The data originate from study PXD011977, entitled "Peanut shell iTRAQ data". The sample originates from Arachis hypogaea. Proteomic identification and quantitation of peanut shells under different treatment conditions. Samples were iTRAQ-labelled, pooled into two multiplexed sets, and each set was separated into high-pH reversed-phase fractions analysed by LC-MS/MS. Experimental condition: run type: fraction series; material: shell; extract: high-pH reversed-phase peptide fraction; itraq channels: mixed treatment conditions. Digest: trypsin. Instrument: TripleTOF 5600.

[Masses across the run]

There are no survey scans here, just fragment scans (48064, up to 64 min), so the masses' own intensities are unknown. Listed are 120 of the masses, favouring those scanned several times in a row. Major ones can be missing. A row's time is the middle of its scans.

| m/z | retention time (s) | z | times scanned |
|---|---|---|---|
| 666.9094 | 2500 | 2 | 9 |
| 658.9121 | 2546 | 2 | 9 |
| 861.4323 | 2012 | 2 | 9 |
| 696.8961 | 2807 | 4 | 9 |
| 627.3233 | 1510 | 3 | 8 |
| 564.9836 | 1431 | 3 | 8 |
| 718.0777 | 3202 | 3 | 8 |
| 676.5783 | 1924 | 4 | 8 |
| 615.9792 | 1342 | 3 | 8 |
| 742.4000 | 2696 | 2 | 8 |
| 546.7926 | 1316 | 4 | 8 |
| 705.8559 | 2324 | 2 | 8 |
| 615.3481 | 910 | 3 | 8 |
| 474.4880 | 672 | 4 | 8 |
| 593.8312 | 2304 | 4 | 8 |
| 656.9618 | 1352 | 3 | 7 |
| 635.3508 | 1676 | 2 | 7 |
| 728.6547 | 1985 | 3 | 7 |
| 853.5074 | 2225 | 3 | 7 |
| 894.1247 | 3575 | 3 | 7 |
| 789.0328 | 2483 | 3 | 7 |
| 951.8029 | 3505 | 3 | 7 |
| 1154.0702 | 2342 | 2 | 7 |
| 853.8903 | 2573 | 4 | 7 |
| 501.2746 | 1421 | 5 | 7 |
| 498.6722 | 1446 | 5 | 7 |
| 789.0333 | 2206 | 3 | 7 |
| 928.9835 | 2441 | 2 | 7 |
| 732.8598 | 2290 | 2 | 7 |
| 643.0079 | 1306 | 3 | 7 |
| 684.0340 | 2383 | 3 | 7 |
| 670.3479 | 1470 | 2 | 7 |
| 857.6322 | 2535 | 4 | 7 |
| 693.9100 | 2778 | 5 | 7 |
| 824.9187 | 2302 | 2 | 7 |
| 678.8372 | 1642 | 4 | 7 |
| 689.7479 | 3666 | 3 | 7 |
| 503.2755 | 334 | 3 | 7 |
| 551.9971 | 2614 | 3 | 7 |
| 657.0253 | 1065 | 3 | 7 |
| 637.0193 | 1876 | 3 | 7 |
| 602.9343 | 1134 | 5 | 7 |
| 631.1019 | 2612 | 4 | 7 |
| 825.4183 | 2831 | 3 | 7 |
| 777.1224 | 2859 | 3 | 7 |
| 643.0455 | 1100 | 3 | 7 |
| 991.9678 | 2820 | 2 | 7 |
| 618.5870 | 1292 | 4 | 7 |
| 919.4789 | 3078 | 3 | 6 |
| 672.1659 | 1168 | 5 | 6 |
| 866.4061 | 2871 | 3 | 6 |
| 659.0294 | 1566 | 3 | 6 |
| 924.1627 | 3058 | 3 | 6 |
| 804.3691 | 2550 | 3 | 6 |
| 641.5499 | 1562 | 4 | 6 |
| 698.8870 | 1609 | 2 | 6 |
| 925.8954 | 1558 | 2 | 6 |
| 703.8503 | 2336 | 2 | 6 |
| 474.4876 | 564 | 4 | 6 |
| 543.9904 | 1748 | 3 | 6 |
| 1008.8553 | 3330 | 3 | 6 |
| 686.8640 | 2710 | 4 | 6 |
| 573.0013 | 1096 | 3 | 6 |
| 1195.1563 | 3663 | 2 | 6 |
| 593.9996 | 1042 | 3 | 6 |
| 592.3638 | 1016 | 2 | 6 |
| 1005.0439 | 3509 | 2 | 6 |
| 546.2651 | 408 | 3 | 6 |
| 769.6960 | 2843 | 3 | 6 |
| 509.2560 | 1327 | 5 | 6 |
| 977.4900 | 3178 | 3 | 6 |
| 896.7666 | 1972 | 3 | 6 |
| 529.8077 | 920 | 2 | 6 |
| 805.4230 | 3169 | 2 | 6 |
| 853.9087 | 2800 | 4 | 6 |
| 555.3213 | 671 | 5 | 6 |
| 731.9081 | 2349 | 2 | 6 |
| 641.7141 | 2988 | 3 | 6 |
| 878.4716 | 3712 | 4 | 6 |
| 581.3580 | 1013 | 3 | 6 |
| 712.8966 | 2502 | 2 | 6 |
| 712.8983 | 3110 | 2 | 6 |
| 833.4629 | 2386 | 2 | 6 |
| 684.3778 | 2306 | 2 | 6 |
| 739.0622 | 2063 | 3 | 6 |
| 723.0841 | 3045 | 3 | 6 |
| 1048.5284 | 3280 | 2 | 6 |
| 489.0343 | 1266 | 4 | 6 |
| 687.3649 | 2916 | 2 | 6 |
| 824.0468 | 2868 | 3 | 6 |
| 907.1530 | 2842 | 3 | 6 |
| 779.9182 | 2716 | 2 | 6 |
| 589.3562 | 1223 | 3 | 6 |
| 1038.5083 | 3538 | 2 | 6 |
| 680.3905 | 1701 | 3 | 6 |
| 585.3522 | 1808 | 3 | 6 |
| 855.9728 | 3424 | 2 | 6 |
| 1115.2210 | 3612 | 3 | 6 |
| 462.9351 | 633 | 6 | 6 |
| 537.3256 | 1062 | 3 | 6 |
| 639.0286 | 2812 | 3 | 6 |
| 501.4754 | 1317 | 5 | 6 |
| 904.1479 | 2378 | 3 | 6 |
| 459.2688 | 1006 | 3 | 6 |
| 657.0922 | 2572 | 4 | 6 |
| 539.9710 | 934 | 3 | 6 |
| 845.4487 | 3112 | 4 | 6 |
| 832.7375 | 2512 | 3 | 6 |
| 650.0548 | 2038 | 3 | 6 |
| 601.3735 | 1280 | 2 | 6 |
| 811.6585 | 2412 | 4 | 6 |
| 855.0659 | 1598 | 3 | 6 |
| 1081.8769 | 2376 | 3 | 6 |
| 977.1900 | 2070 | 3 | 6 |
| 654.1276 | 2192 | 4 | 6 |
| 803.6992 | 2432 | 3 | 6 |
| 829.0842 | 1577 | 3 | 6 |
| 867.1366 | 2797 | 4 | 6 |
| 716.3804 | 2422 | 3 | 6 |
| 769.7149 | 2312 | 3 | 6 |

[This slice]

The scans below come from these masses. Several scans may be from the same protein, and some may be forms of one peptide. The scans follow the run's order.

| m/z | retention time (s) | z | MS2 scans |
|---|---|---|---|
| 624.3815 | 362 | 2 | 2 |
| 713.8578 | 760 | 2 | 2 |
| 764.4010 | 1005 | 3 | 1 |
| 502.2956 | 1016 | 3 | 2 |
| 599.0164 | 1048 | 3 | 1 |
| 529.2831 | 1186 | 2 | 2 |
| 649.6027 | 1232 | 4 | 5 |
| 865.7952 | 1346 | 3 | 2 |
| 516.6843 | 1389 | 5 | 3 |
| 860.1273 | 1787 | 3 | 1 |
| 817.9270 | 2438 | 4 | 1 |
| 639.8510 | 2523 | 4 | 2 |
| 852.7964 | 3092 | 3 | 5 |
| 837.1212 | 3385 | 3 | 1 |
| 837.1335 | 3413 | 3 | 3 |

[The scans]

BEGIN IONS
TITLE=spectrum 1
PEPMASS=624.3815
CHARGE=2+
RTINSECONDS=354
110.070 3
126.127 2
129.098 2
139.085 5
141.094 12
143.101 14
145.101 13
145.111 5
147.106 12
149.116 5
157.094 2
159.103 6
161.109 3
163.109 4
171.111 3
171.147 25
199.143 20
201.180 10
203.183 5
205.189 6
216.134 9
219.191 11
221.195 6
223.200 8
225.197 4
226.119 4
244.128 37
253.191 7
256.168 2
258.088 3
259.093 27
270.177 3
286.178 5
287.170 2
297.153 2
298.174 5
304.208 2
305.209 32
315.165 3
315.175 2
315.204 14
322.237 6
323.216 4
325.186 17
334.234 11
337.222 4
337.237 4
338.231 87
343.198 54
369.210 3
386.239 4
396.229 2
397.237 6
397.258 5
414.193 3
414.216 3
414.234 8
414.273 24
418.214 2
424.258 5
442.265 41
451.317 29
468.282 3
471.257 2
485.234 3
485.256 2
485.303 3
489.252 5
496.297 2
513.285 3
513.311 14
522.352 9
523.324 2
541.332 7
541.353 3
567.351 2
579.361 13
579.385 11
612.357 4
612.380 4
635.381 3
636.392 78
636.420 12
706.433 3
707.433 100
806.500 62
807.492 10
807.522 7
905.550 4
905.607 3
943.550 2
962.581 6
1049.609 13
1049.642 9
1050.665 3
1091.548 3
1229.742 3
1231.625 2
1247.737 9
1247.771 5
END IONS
Putative IDs: {"VVSGVVAGGAK[+304.2054]": 0.99}
Source protein: Uncharacterized protein (DS421_19g665770, A0A6B9VBK0)
Annotated peaks: y1 = 451.317; y2 = 522.352; y3 = 579.385; y4 = 636.392; y5 = 707.433; y6 = 806.500; y8 = 962.581; y9 = 1049.642; b2 = 199.143; b3 = 286.178; b4 = 343.198; b5 = 442.265; b6 = 541.332; b7 = 612.380; b4-H2O = 325.186; b5-H2O = 424.258; b6-H2O = 523.324; a2 = 171.147; a4 = 315.204; a5 = 414.273; internal VA = 171.111; internal VSG-H2O = 226.119; internal VSG = 244.128; intact tag = 305.209

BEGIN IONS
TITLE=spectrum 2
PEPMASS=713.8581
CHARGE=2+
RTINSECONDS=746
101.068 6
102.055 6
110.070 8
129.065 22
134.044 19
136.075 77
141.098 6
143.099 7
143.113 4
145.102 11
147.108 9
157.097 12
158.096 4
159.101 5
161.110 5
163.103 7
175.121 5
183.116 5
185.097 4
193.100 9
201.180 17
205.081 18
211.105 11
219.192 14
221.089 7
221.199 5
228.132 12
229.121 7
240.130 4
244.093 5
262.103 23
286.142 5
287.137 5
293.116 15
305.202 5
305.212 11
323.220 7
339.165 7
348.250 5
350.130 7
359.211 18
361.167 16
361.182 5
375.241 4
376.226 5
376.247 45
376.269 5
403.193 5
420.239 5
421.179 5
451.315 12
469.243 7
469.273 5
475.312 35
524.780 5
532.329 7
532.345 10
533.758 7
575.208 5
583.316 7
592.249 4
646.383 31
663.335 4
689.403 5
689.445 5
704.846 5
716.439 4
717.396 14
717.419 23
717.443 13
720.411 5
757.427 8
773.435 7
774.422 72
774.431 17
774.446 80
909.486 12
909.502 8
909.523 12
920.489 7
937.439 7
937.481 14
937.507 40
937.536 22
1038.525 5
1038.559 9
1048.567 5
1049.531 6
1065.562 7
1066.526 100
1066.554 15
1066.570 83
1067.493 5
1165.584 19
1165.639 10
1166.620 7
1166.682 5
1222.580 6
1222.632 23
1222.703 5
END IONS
Putative IDs: {"[+304.2054]-AVGNAGYEVGAD": 0.99}
Source protein: Uncharacterized protein (DS421_19g665770, A0A6B9VBK0)
Annotated peaks: y1 = 134.044; y2 = 205.081; y3 = 262.103; y4 = 361.167; b1 = 376.247; b2 = 475.312; b3 = 532.345; b4 = 646.383; b5 = 717.419; b6 = 774.446; b7 = 937.507; b8 = 1066.554; b10 = 1222.632; y3-H2O = 244.093; b6-NH3 = 757.427; b7-NH3 = 920.489; b8-NH3 = 1049.531; a1 = 348.250; a7 = 909.502; prec-H2O^2 = 704.846; internal VGA = 228.132; internal EVG = 286.142; E immonium = 102.055; Y immonium = 136.075; intact tag = 305.212

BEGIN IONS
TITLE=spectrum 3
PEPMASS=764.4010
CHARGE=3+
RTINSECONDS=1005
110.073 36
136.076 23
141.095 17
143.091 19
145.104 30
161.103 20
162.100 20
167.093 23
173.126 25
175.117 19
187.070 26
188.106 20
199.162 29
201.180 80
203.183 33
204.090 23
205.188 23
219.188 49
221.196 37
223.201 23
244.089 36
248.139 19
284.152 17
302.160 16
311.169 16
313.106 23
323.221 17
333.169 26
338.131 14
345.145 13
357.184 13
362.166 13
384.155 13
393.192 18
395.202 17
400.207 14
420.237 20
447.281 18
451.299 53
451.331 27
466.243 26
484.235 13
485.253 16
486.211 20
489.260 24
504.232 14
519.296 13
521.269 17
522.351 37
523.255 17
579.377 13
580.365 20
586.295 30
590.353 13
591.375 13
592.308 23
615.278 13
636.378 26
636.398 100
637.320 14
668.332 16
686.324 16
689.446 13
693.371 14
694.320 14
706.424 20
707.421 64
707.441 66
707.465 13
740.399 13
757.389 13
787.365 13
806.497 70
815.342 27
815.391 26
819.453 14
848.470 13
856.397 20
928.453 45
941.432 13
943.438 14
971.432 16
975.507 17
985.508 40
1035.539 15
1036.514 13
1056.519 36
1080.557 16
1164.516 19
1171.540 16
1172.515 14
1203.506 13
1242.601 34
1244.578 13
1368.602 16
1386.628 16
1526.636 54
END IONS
Putative IDs: {"TVGHAGYELGADASGVVAGGAK[+304.2054]": 0.99}
Source protein: Uncharacterized protein (DS421_19g665770, A0A6B9VBK0)
Annotated peaks: y2 = 522.351; y3 = 579.377; y4 = 636.398; y5 = 707.441; y6 = 806.497; b4 = 395.202; b5 = 466.243; b6 = 523.255; b7 = 686.324; b9 = 928.453; b11 = 1056.519; b12 = 1171.540; b15 = 1386.628; b10-H2O^2 = 484.235; b15-H2O = 1368.602; a2 = 173.126; H immonium = 110.073; Y immonium = 136.076

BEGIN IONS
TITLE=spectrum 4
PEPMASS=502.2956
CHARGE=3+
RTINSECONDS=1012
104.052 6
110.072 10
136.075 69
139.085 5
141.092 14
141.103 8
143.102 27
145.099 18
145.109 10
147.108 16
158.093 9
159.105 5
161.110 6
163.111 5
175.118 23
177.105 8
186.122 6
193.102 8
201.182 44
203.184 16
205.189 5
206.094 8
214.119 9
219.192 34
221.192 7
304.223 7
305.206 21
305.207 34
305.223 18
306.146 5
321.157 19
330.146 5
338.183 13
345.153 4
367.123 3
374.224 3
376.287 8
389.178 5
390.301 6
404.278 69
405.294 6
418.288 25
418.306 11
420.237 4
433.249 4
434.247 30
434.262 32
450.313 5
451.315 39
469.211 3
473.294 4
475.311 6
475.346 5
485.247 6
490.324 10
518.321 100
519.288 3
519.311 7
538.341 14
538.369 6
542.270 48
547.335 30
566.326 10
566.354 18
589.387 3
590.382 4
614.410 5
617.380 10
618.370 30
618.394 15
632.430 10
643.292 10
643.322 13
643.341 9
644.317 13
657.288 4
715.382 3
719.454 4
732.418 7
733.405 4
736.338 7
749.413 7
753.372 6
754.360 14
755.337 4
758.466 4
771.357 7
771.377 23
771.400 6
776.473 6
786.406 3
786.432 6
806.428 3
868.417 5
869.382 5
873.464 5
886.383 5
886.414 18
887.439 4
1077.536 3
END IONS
Putative IDs: {"[+304.2054]-ITISGYDK[+304.2054]": 0.90}
Source protein: Large ribosomal subunit protein uL6c (Ahy_B02g060422, A0A445AIG8)
Annotated peaks: y1 = 451.315; y2 = 566.354; y4 = 786.432; y5 = 873.464; b3 = 632.430; b4 = 719.454; b5 = 776.473; b3-H2O = 614.410; b5-H2O = 758.466; a1 = 390.301; Y immonium = 136.075
Probable second peptide in the scan: [+304.2054]-VNVDQTGFYR, 3+, precursor 501.60. Ions: y1 = 175.118; y2 = 338.183; b2 = 518.321; y4 = 542.270; y5 = 643.322; b4 = 732.418; y6 = 771.377

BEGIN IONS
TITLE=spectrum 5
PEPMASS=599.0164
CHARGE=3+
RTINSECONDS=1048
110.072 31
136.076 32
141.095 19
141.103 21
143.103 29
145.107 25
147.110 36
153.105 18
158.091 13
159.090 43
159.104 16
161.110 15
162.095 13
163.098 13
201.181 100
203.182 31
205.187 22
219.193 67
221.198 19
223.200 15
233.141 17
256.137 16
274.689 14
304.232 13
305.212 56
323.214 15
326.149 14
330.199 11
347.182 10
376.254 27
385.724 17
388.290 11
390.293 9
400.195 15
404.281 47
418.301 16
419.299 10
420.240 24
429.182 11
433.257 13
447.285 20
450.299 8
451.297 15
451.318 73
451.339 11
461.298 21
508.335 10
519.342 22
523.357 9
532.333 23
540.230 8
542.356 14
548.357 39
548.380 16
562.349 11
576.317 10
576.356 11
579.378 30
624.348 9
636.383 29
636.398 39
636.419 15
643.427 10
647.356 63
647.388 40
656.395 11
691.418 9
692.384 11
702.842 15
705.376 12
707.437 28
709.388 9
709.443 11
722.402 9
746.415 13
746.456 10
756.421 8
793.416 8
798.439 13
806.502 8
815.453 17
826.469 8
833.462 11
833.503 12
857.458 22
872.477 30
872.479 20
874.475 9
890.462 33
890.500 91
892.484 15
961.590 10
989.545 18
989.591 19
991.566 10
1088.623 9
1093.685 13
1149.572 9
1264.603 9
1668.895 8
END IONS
Putative IDs: {"[+304.2054]-VGADVSGVVAGGAK[+304.2054]": 0.99}
Source protein: Uncharacterized protein (DS421_19g665770, A0A6B9VBK0)
Annotated peaks: y1 = 451.318; y3 = 579.378; y4 = 636.398; y5 = 707.437; y6 = 806.502; b1 = 404.281; b2 = 461.298; b3 = 532.333; b4 = 647.356; b6 = 833.462; b7 = 890.500; b8 = 989.545; b9 = 1088.623; y3-NH3 = 562.349; b6-H2O = 815.453; b7-H2O = 872.477; intact tag = 305.212

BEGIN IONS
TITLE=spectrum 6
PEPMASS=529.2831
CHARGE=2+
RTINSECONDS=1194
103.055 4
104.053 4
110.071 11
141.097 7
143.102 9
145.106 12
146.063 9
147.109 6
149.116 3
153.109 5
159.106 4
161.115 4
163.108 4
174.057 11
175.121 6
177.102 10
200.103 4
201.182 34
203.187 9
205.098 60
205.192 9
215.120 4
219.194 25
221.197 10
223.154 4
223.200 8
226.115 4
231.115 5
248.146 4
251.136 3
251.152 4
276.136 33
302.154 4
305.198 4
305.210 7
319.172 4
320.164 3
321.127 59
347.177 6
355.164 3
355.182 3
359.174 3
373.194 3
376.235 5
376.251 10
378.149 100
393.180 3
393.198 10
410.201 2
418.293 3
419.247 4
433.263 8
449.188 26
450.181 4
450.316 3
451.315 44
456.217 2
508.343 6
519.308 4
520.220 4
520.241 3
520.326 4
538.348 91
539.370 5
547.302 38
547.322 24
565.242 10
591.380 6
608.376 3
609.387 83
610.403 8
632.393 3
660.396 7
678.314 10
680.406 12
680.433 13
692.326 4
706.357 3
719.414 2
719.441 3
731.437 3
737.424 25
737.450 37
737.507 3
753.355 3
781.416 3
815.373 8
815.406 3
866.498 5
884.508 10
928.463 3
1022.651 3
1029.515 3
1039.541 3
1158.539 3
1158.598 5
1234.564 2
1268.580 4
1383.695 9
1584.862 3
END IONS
Putative IDs: {"[+42.0106]-MFGAASK[+304.2054]": 0.99}
Source protein: Uncharacterized protein (DS421_19g665770, A0A6B9VBK0)
Annotated peaks: y1 = 451.315; y2 = 538.348; y3 = 609.387; y4 = 680.433; y5 = 737.450; y6 = 884.508; b1 = 174.057; b2 = 321.127; b3 = 378.149; b4 = 449.188; b5 = 520.220; y3-H2O = 591.380; y5-H2O = 719.441; y6-H2O = 866.498; a1 = 146.063; internal FG-CO = 177.102; internal GAA = 200.103; internal FG = 205.098; internal FGA = 276.136; M immonium = 104.053; intact tag = 305.210

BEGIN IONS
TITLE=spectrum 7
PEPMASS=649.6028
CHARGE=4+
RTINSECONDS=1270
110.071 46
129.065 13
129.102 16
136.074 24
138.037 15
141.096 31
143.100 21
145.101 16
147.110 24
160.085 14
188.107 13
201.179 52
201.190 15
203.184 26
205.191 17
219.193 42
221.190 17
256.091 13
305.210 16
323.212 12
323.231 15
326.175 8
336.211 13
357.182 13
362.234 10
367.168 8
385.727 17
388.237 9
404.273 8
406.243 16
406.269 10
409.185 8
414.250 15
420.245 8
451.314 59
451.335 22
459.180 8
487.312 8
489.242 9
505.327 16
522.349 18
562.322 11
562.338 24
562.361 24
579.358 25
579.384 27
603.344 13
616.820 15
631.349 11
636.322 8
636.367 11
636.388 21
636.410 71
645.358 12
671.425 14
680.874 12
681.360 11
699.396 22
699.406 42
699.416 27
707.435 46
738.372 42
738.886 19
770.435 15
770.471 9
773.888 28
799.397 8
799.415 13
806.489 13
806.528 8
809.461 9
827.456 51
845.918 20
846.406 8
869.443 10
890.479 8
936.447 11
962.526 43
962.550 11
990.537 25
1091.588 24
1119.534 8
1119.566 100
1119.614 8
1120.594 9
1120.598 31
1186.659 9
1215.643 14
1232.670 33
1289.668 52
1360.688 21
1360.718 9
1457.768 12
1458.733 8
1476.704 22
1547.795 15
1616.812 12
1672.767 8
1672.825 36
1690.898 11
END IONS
Against scan 3, this peptide measures about 304.20 Da heavier. The peaks in common include that scan's y2, y3, y4, y5 and y6. Moved by the same mass: scan 3's b4 to 699.406, b5 to 770.435, b6 to 827.456, b7 to 990.537, b9 to 1232.670.
Putative IDs: {"[+304.2054]-TVGHAGYELGADASGVVAGGAK[+304.2054]": 0.99}
Source protein: Uncharacterized protein (DS421_19g665770, A0A6B9VBK0)
Annotated peaks: y1 = 451.314; y2 = 522.349; y3 = 579.384; y4 = 636.388; y5 = 707.435; y6 = 806.489; b2 = 505.327; b3 = 562.361; b4 = 699.406; b5 = 770.435; b5^2 = 385.727; b6 = 827.456; b7 = 990.537; b8 = 1119.566; b9 = 1232.670; b9^2 = 616.820; b10 = 1289.668; b11 = 1360.718; b11^2 = 680.874; b12^2 = 738.372; b13^2 = 773.888; b15^2 = 845.918; b2-H2O = 487.312; b6-H2O = 809.461; b15-H2O = 1672.825; a7 = 962.526; prec-NH3^4 = 645.358; internal AG = 129.065; H immonium = 110.071; Y immonium = 136.074; intact tag = 305.210

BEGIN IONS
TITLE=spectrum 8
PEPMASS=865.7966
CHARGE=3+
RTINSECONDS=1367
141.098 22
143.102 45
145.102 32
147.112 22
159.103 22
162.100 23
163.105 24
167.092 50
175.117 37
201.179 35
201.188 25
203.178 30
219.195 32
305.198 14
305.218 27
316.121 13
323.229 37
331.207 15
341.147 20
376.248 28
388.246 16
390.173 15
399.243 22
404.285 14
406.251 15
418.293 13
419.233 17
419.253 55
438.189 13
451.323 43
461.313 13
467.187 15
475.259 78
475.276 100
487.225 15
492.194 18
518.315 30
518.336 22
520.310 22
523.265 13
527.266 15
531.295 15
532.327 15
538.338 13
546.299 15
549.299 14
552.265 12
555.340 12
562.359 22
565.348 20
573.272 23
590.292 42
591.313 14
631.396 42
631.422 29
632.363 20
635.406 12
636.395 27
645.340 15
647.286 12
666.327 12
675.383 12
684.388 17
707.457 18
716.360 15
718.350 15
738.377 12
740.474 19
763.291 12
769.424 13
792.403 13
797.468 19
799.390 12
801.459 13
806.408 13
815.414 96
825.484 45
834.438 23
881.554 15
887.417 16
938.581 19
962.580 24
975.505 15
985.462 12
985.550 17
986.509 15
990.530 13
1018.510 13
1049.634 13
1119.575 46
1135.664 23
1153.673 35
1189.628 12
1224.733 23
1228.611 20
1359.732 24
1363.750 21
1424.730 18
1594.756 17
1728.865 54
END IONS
Same neutral mass as scan 7, at another charge, but 2 min later. Recurring here: scan 7's b3, b7, b8, b12^2, y1 and y4.
Putative IDs: {"[+304.2054]-TVGHAGYELGADASGVVAGGAK[+304.2054]": 0.90}
Source protein: Uncharacterized protein (DS421_19g665770, A0A6B9VBK0)
Annotated peaks: y1 = 451.323; y4 = 636.395; y8 = 962.580; y9 = 1049.634; y13 = 1363.750; b3 = 562.359; b7 = 990.530; b8 = 1119.575; b10^2 = 645.340; b12^2 = 738.377

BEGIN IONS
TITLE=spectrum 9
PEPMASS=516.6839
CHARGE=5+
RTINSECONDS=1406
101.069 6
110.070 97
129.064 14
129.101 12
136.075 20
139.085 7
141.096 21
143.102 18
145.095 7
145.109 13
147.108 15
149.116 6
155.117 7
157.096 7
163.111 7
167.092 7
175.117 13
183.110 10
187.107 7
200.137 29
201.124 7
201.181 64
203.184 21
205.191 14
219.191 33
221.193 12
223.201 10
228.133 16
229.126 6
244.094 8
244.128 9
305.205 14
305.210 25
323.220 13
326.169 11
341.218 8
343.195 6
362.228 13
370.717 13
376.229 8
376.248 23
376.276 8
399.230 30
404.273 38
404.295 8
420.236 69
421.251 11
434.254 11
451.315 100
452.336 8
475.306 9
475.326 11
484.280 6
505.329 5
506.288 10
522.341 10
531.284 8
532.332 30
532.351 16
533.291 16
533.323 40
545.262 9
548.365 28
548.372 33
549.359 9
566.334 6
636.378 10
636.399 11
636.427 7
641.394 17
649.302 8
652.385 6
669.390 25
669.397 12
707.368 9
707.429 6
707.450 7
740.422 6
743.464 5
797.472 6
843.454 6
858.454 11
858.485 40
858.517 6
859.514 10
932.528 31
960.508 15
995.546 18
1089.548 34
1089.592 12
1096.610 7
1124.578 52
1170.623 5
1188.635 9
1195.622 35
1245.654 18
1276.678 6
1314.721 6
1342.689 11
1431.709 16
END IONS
Compared with scan 5, the neutral mass is about 784.36 Da heavier. Shared peaks include scan 5's y1, y4 and y5. Moved by the same mass: scan 5's b1 to 1188.635 (b9 here), b2 to 1245.654 (b10 here), b4 to 1431.709 (b12 here).
Putative IDs: {"[+304.2054]-AVGHAGYEVGADVSGVVAGGAK[+304.2054]": 0.99}
Source protein: Uncharacterized protein (DS421_19g665770, A0A6B9VBK0)
Annotated peaks: y1 = 451.315; y4 = 636.399; y5 = 707.429; b1 = 376.248; b2 = 475.326; b3 = 532.332; b4 = 669.397; b5 = 740.422; b5^2 = 370.717; b6 = 797.472; b6^2 = 399.230; b7 = 960.508; b8 = 1089.548; b9 = 1188.635; b10 = 1245.654; b12 = 1431.709; y2-NH3 = 505.329; y10-NH3^2 = 566.334; b9-H2O = 1170.623; b12-H2O^2 = 707.368; internal VGA = 228.133; internal VSG = 244.128; internal VSGV = 343.195; H immonium = 110.070; Y immonium = 136.075; intact tag = 305.210

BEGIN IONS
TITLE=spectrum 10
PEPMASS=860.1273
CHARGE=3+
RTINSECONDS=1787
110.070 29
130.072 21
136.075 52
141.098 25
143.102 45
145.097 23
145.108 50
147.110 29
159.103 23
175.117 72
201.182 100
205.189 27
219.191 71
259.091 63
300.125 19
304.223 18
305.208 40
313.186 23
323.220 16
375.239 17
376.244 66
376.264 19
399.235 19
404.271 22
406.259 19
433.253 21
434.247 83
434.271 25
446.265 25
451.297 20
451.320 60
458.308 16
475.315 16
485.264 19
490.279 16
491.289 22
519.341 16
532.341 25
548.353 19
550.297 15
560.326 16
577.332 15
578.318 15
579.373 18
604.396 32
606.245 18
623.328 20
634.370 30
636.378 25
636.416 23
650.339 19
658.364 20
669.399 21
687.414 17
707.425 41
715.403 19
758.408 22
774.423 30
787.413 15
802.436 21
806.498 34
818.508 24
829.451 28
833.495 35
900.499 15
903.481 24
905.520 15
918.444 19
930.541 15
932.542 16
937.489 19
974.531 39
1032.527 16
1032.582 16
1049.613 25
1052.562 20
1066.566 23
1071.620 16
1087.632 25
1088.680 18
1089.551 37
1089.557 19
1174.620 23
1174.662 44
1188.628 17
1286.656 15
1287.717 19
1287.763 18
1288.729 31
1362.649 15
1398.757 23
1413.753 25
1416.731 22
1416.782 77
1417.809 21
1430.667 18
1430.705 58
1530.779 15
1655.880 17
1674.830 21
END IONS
Compared with scan 5, the neutral mass is about 783.33 Da heavier. Shared peaks include that scan's y1, y3, y5 and y6. Shifted by that mass: scan 5's b4 to 1430.667 (b12 here).
Putative IDs: {"[+304.2054]-AVGNAGYEVGADVSGVVAGGAK[+304.2054] and a sodium ion in place of a proton (+21.982 Da), position not fixed by the fragments": 0.90}
Source protein: Uncharacterized protein (DS421_19g665770, A0A6B9VBK0)
Annotated peaks: y1 = 451.320; y3 = 579.373; y5 = 707.425; y6 = 806.498; y9 = 1049.613; y13 = 1413.753; b1 = 376.244; b2 = 475.315; b3 = 532.341; b6 = 774.423; b7 = 937.489; b8 = 1066.566; b12 = 1430.667; y9-NH3 = 1032.582; Y immonium = 136.075; intact tag = 305.208

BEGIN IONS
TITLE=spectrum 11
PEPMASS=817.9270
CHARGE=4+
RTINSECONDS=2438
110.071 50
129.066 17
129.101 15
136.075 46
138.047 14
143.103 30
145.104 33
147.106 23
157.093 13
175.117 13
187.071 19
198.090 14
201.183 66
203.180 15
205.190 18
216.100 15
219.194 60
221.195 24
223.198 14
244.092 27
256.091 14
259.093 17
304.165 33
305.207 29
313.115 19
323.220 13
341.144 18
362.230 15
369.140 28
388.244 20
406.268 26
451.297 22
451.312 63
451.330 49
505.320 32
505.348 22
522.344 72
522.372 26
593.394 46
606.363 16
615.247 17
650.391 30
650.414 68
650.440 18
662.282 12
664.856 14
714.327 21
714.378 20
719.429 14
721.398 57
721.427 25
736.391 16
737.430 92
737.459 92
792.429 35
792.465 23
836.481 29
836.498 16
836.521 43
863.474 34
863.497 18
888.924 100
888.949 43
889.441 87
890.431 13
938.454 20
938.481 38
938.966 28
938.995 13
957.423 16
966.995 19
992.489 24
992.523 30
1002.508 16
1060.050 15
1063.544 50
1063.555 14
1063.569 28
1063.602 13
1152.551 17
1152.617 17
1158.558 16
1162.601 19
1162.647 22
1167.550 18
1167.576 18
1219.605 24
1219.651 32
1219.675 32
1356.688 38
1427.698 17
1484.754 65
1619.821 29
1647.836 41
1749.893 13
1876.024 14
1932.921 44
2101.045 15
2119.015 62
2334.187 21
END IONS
Putative IDs: {"[+304.2054]-TVTDAAEAVGHAGYEVGADASGVVSGAAK[+304.2054]": 0.99}
Source protein: Uncharacterized protein (DS421_19g665770, A0A6B9VBK0)
Annotated peaks: y1 = 451.312; y3 = 593.394; y4 = 650.414; y5 = 737.459; y6 = 836.521; b1 = 406.268; b2 = 505.320; b4 = 721.398; b5 = 792.429; b6 = 863.474; b7 = 992.523; b8 = 1063.555; b9 = 1162.647; b10 = 1219.651; b11 = 1356.688; b12^2 = 714.378; b13 = 1484.754; b14 = 1647.836; b15^2 = 888.949; b16^2 = 938.481; b17^2 = 966.995; b18^2 = 1002.508; b19 = 2119.015; b22^2 = 1167.550; y5-H2O = 719.429; b19-H2O = 2101.045; b22-H2O^2 = 1158.558; internal ASG = 216.100; internal GAD = 244.092; H immonium = 110.071; Y immonium = 136.075

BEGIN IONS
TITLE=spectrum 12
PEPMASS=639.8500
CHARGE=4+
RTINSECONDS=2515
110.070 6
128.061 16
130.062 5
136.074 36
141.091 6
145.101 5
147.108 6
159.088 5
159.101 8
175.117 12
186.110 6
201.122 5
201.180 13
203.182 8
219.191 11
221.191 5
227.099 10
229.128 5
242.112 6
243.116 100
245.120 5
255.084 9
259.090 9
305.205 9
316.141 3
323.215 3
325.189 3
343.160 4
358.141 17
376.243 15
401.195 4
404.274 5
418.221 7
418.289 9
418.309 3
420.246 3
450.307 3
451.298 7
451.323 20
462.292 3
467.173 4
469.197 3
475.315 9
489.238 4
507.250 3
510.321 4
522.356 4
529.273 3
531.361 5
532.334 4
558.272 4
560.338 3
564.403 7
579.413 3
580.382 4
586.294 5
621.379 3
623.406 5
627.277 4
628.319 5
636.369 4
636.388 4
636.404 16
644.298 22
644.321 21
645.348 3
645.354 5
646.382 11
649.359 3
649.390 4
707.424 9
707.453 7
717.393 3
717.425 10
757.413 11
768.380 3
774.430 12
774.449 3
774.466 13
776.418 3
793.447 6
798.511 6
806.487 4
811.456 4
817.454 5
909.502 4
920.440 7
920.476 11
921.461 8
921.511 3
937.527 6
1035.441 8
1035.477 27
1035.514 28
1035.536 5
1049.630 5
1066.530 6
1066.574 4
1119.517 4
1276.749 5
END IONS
Relative to scan 10, the neutral mass is about 21.99 Da lighter. The peaks in common include that scan's b1, b2, b3, y1, y5 and y9.
Putative IDs: {"[+304.2054]-AVGNAGYEVGADVSGVVAGGAK[+304.2054]": 0.99}
Source protein: Uncharacterized protein (DS421_19g665770, A0A6B9VBK0)
Annotated peaks: y1 = 451.323; y2 = 522.356; y4 = 636.404; y5 = 707.424; y9 = 1049.630; y17^2 = 920.476; b1 = 376.243; b2 = 475.315; b3 = 532.334; b4 = 646.382; b5 = 717.425; b6 = 774.449; b8 = 1066.530; b6-NH3 = 757.413; internal VGAD = 343.160; Y immonium = 136.074

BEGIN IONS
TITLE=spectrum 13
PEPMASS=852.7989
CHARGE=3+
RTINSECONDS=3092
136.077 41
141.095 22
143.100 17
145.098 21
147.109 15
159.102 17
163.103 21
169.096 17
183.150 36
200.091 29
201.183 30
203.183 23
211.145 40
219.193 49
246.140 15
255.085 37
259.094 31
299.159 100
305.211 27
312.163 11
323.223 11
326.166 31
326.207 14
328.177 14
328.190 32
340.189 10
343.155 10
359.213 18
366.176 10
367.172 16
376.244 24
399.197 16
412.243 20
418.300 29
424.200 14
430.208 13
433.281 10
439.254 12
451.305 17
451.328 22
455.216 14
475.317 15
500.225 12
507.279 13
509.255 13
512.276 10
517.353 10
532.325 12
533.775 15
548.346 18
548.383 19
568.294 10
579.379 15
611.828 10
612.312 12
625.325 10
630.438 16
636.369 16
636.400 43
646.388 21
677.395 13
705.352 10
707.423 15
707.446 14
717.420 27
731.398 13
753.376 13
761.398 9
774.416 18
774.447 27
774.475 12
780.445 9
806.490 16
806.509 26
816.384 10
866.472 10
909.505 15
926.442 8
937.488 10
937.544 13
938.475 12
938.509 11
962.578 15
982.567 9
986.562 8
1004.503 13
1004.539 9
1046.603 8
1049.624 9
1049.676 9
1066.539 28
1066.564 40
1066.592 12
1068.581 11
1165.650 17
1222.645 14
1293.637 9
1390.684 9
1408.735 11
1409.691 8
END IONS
Same neutral mass as scan 12, in a different charge state, but 10 min later. Shared peaks include that scan's b1, b2, b4, b5, b6, b8, y4 and y9.
Putative IDs: {"[+304.2054]-AVGNAGYEVGADVSGVVAGGAK[+304.2054]": 0.99}
Source protein: Uncharacterized protein (DS421_19g665770, A0A6B9VBK0)
Annotated peaks: y3 = 579.379; y4 = 636.400; y5 = 707.446; y6 = 806.509; y8 = 962.578; y9 = 1049.624; b1 = 376.244; b2 = 475.317; b4 = 646.388; b5 = 717.420; b6 = 774.447; b7 = 937.488; b8 = 1066.539; b10 = 1222.645; y19-NH3^2 = 1004.503; b12-H2O = 1390.684; a7 = 909.505; Y immonium = 136.077; intact tag = 305.211

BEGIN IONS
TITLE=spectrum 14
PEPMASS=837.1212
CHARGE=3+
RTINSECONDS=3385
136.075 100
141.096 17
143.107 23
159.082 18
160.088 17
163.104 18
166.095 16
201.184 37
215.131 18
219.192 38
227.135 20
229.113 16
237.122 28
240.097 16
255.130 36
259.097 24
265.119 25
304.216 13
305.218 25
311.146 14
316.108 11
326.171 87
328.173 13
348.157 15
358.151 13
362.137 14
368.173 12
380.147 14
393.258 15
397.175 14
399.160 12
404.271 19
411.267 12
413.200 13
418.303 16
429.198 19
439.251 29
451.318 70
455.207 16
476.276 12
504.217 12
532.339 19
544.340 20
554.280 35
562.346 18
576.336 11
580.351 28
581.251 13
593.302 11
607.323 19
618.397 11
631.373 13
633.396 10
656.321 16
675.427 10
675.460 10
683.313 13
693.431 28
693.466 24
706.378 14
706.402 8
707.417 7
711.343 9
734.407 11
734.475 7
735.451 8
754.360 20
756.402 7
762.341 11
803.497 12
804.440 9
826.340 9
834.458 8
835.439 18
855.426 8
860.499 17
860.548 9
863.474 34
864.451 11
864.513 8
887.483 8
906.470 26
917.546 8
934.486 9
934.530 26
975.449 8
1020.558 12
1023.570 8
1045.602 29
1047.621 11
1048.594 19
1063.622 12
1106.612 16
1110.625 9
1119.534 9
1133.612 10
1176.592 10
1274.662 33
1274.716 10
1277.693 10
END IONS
Putative IDs: {"[+304.2054]-LGSTAEALTSPASLAEVMLSTR": 0.90}
Source protein: Ubiquitin-like domain-containing protein (Ahy_A01g001306, A0A445EMP8)
Annotated peaks: y4 = 476.276; y5 = 607.323; y6 = 706.402; y7 = 835.439; y8 = 906.470; y12 = 1274.662; b1 = 418.303; b3 = 562.346; b6 = 863.474; b7 = 934.530; b3-H2O = 544.340

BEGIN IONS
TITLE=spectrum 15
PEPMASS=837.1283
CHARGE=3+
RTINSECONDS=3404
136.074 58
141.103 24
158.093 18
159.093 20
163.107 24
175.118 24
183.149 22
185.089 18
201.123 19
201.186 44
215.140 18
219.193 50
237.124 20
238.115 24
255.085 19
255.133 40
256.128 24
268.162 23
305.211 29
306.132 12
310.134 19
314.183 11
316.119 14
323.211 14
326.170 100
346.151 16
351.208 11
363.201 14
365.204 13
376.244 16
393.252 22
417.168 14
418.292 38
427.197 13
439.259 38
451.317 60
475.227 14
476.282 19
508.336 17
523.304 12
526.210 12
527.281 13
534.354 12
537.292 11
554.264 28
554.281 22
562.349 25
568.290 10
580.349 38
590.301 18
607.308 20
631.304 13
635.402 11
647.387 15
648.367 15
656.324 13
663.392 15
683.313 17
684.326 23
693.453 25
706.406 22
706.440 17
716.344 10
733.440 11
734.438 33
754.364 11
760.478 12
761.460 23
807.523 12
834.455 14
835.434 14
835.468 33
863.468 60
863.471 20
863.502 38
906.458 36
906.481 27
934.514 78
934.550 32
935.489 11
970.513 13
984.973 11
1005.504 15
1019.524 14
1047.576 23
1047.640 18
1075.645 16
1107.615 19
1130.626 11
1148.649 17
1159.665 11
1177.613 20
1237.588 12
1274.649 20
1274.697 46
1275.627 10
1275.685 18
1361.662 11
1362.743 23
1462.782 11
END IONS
Same precursor as scan 14 and at about the same time. Recurring here: that scan's b1, b3, b6, b7, y4, y6, y7 and y8.
Putative IDs: {"[+304.2054]-LGSTAEALTSPASLAEVMLSTR": 0.90}
Source protein: Ubiquitin-like domain-containing protein (Ahy_A01g001306, A0A445EMP8)
Annotated peaks: y1 = 175.118; y3 = 363.201; y4 = 476.282; y6 = 706.406; y7 = 835.434; y8 = 906.481; y11 = 1177.613; y12 = 1274.697; y14 = 1462.782; b1 = 418.292; b3 = 562.349; b4 = 663.392; b5 = 734.438; b6 = 863.471; b7 = 934.514; b9 = 1148.649; y1-NH3 = 158.093; y5-NH3 = 590.301; b9-H2O = 1130.626; a3 = 534.354; a4 = 635.402; a5 = 706.440; internal SPA = 256.128; intact tag = 305.211

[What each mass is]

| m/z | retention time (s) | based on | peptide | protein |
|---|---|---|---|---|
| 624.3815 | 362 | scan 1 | VVSGVVAGGAK[+304.2054] | Uncharacterized protein (A0A6B9VBK0) |
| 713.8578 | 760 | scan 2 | [+304.2054]-AVGNAGYEVGAD | Uncharacterized protein (A0A6B9VBK0) |
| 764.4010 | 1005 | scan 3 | TVGHAGYELGADASGVVAGGAK[+304.2054] | Uncharacterized protein (A0A6B9VBK0) |
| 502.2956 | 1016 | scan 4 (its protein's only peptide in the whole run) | [+304.2054]-ITISGYDK[+304.2054] | Large ribosomal subunit protein uL6c (A0A445AIG8) (rests on one peptide) |
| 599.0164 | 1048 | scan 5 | [+304.2054]-VGADVSGVVAGGAK[+304.2054] | Uncharacterized protein (A0A6B9VBK0) |
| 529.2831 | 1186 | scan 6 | [+42.0106]-MFGAASK[+304.2054] | Uncharacterized protein (A0A6B9VBK0) |
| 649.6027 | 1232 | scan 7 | [+304.2054]-TVGHAGYELGADASGVVAGGAK[+304.2054] | Uncharacterized protein (A0A6B9VBK0) |
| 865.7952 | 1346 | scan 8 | [+304.2054]-TVGHAGYELGADASGVVAGGAK[+304.2054] | Uncharacterized protein (A0A6B9VBK0) |
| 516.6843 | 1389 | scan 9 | [+304.2054]-AVGHAGYEVGADVSGVVAGGAK[+304.2054] | Uncharacterized protein (A0A6B9VBK0) |
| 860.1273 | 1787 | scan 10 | [+304.2054]-AVGNAGYEVGADVSGVVAGGAK[+304.2054], carrying a sodium ion in place of a proton (+21.982 Da) at an undetermined site | Uncharacterized protein (A0A6B9VBK0) |
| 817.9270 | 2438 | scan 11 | [+304.2054]-TVTDAAEAVGHAGYEVGADASGVVSGAAK[+304.2054] | Uncharacterized protein (A0A6B9VBK0) |
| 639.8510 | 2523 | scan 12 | [+304.2054]-AVGNAGYEVGADVSGVVAGGAK[+304.2054] | Uncharacterized protein (A0A6B9VBK0) |
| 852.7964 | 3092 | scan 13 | [+304.2054]-AVGNAGYEVGADVSGVVAGGAK[+304.2054] | Uncharacterized protein (A0A6B9VBK0) |
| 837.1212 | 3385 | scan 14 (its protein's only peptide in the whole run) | [+304.2054]-LGSTAEALTSPASLAEVMLSTR | Ubiquitin-like domain-containing protein (A0A445EMP8) (rests on one peptide) |
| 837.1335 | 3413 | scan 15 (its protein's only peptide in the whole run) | [+304.2054]-LGSTAEALTSPASLAEVMLSTR | Ubiquitin-like domain-containing protein (A0A445EMP8) (rests on one peptide) |

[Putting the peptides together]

- Scans 1, 2, 3, 5, 6, 7, 8, 9, 10, 11, 12 and 13: 8 peptides of Uncharacterized protein (DS421_19g665770, A0A6B9VBK0). These scans cover residues 1-7, 15-87 and 99-131 of its 155 residues.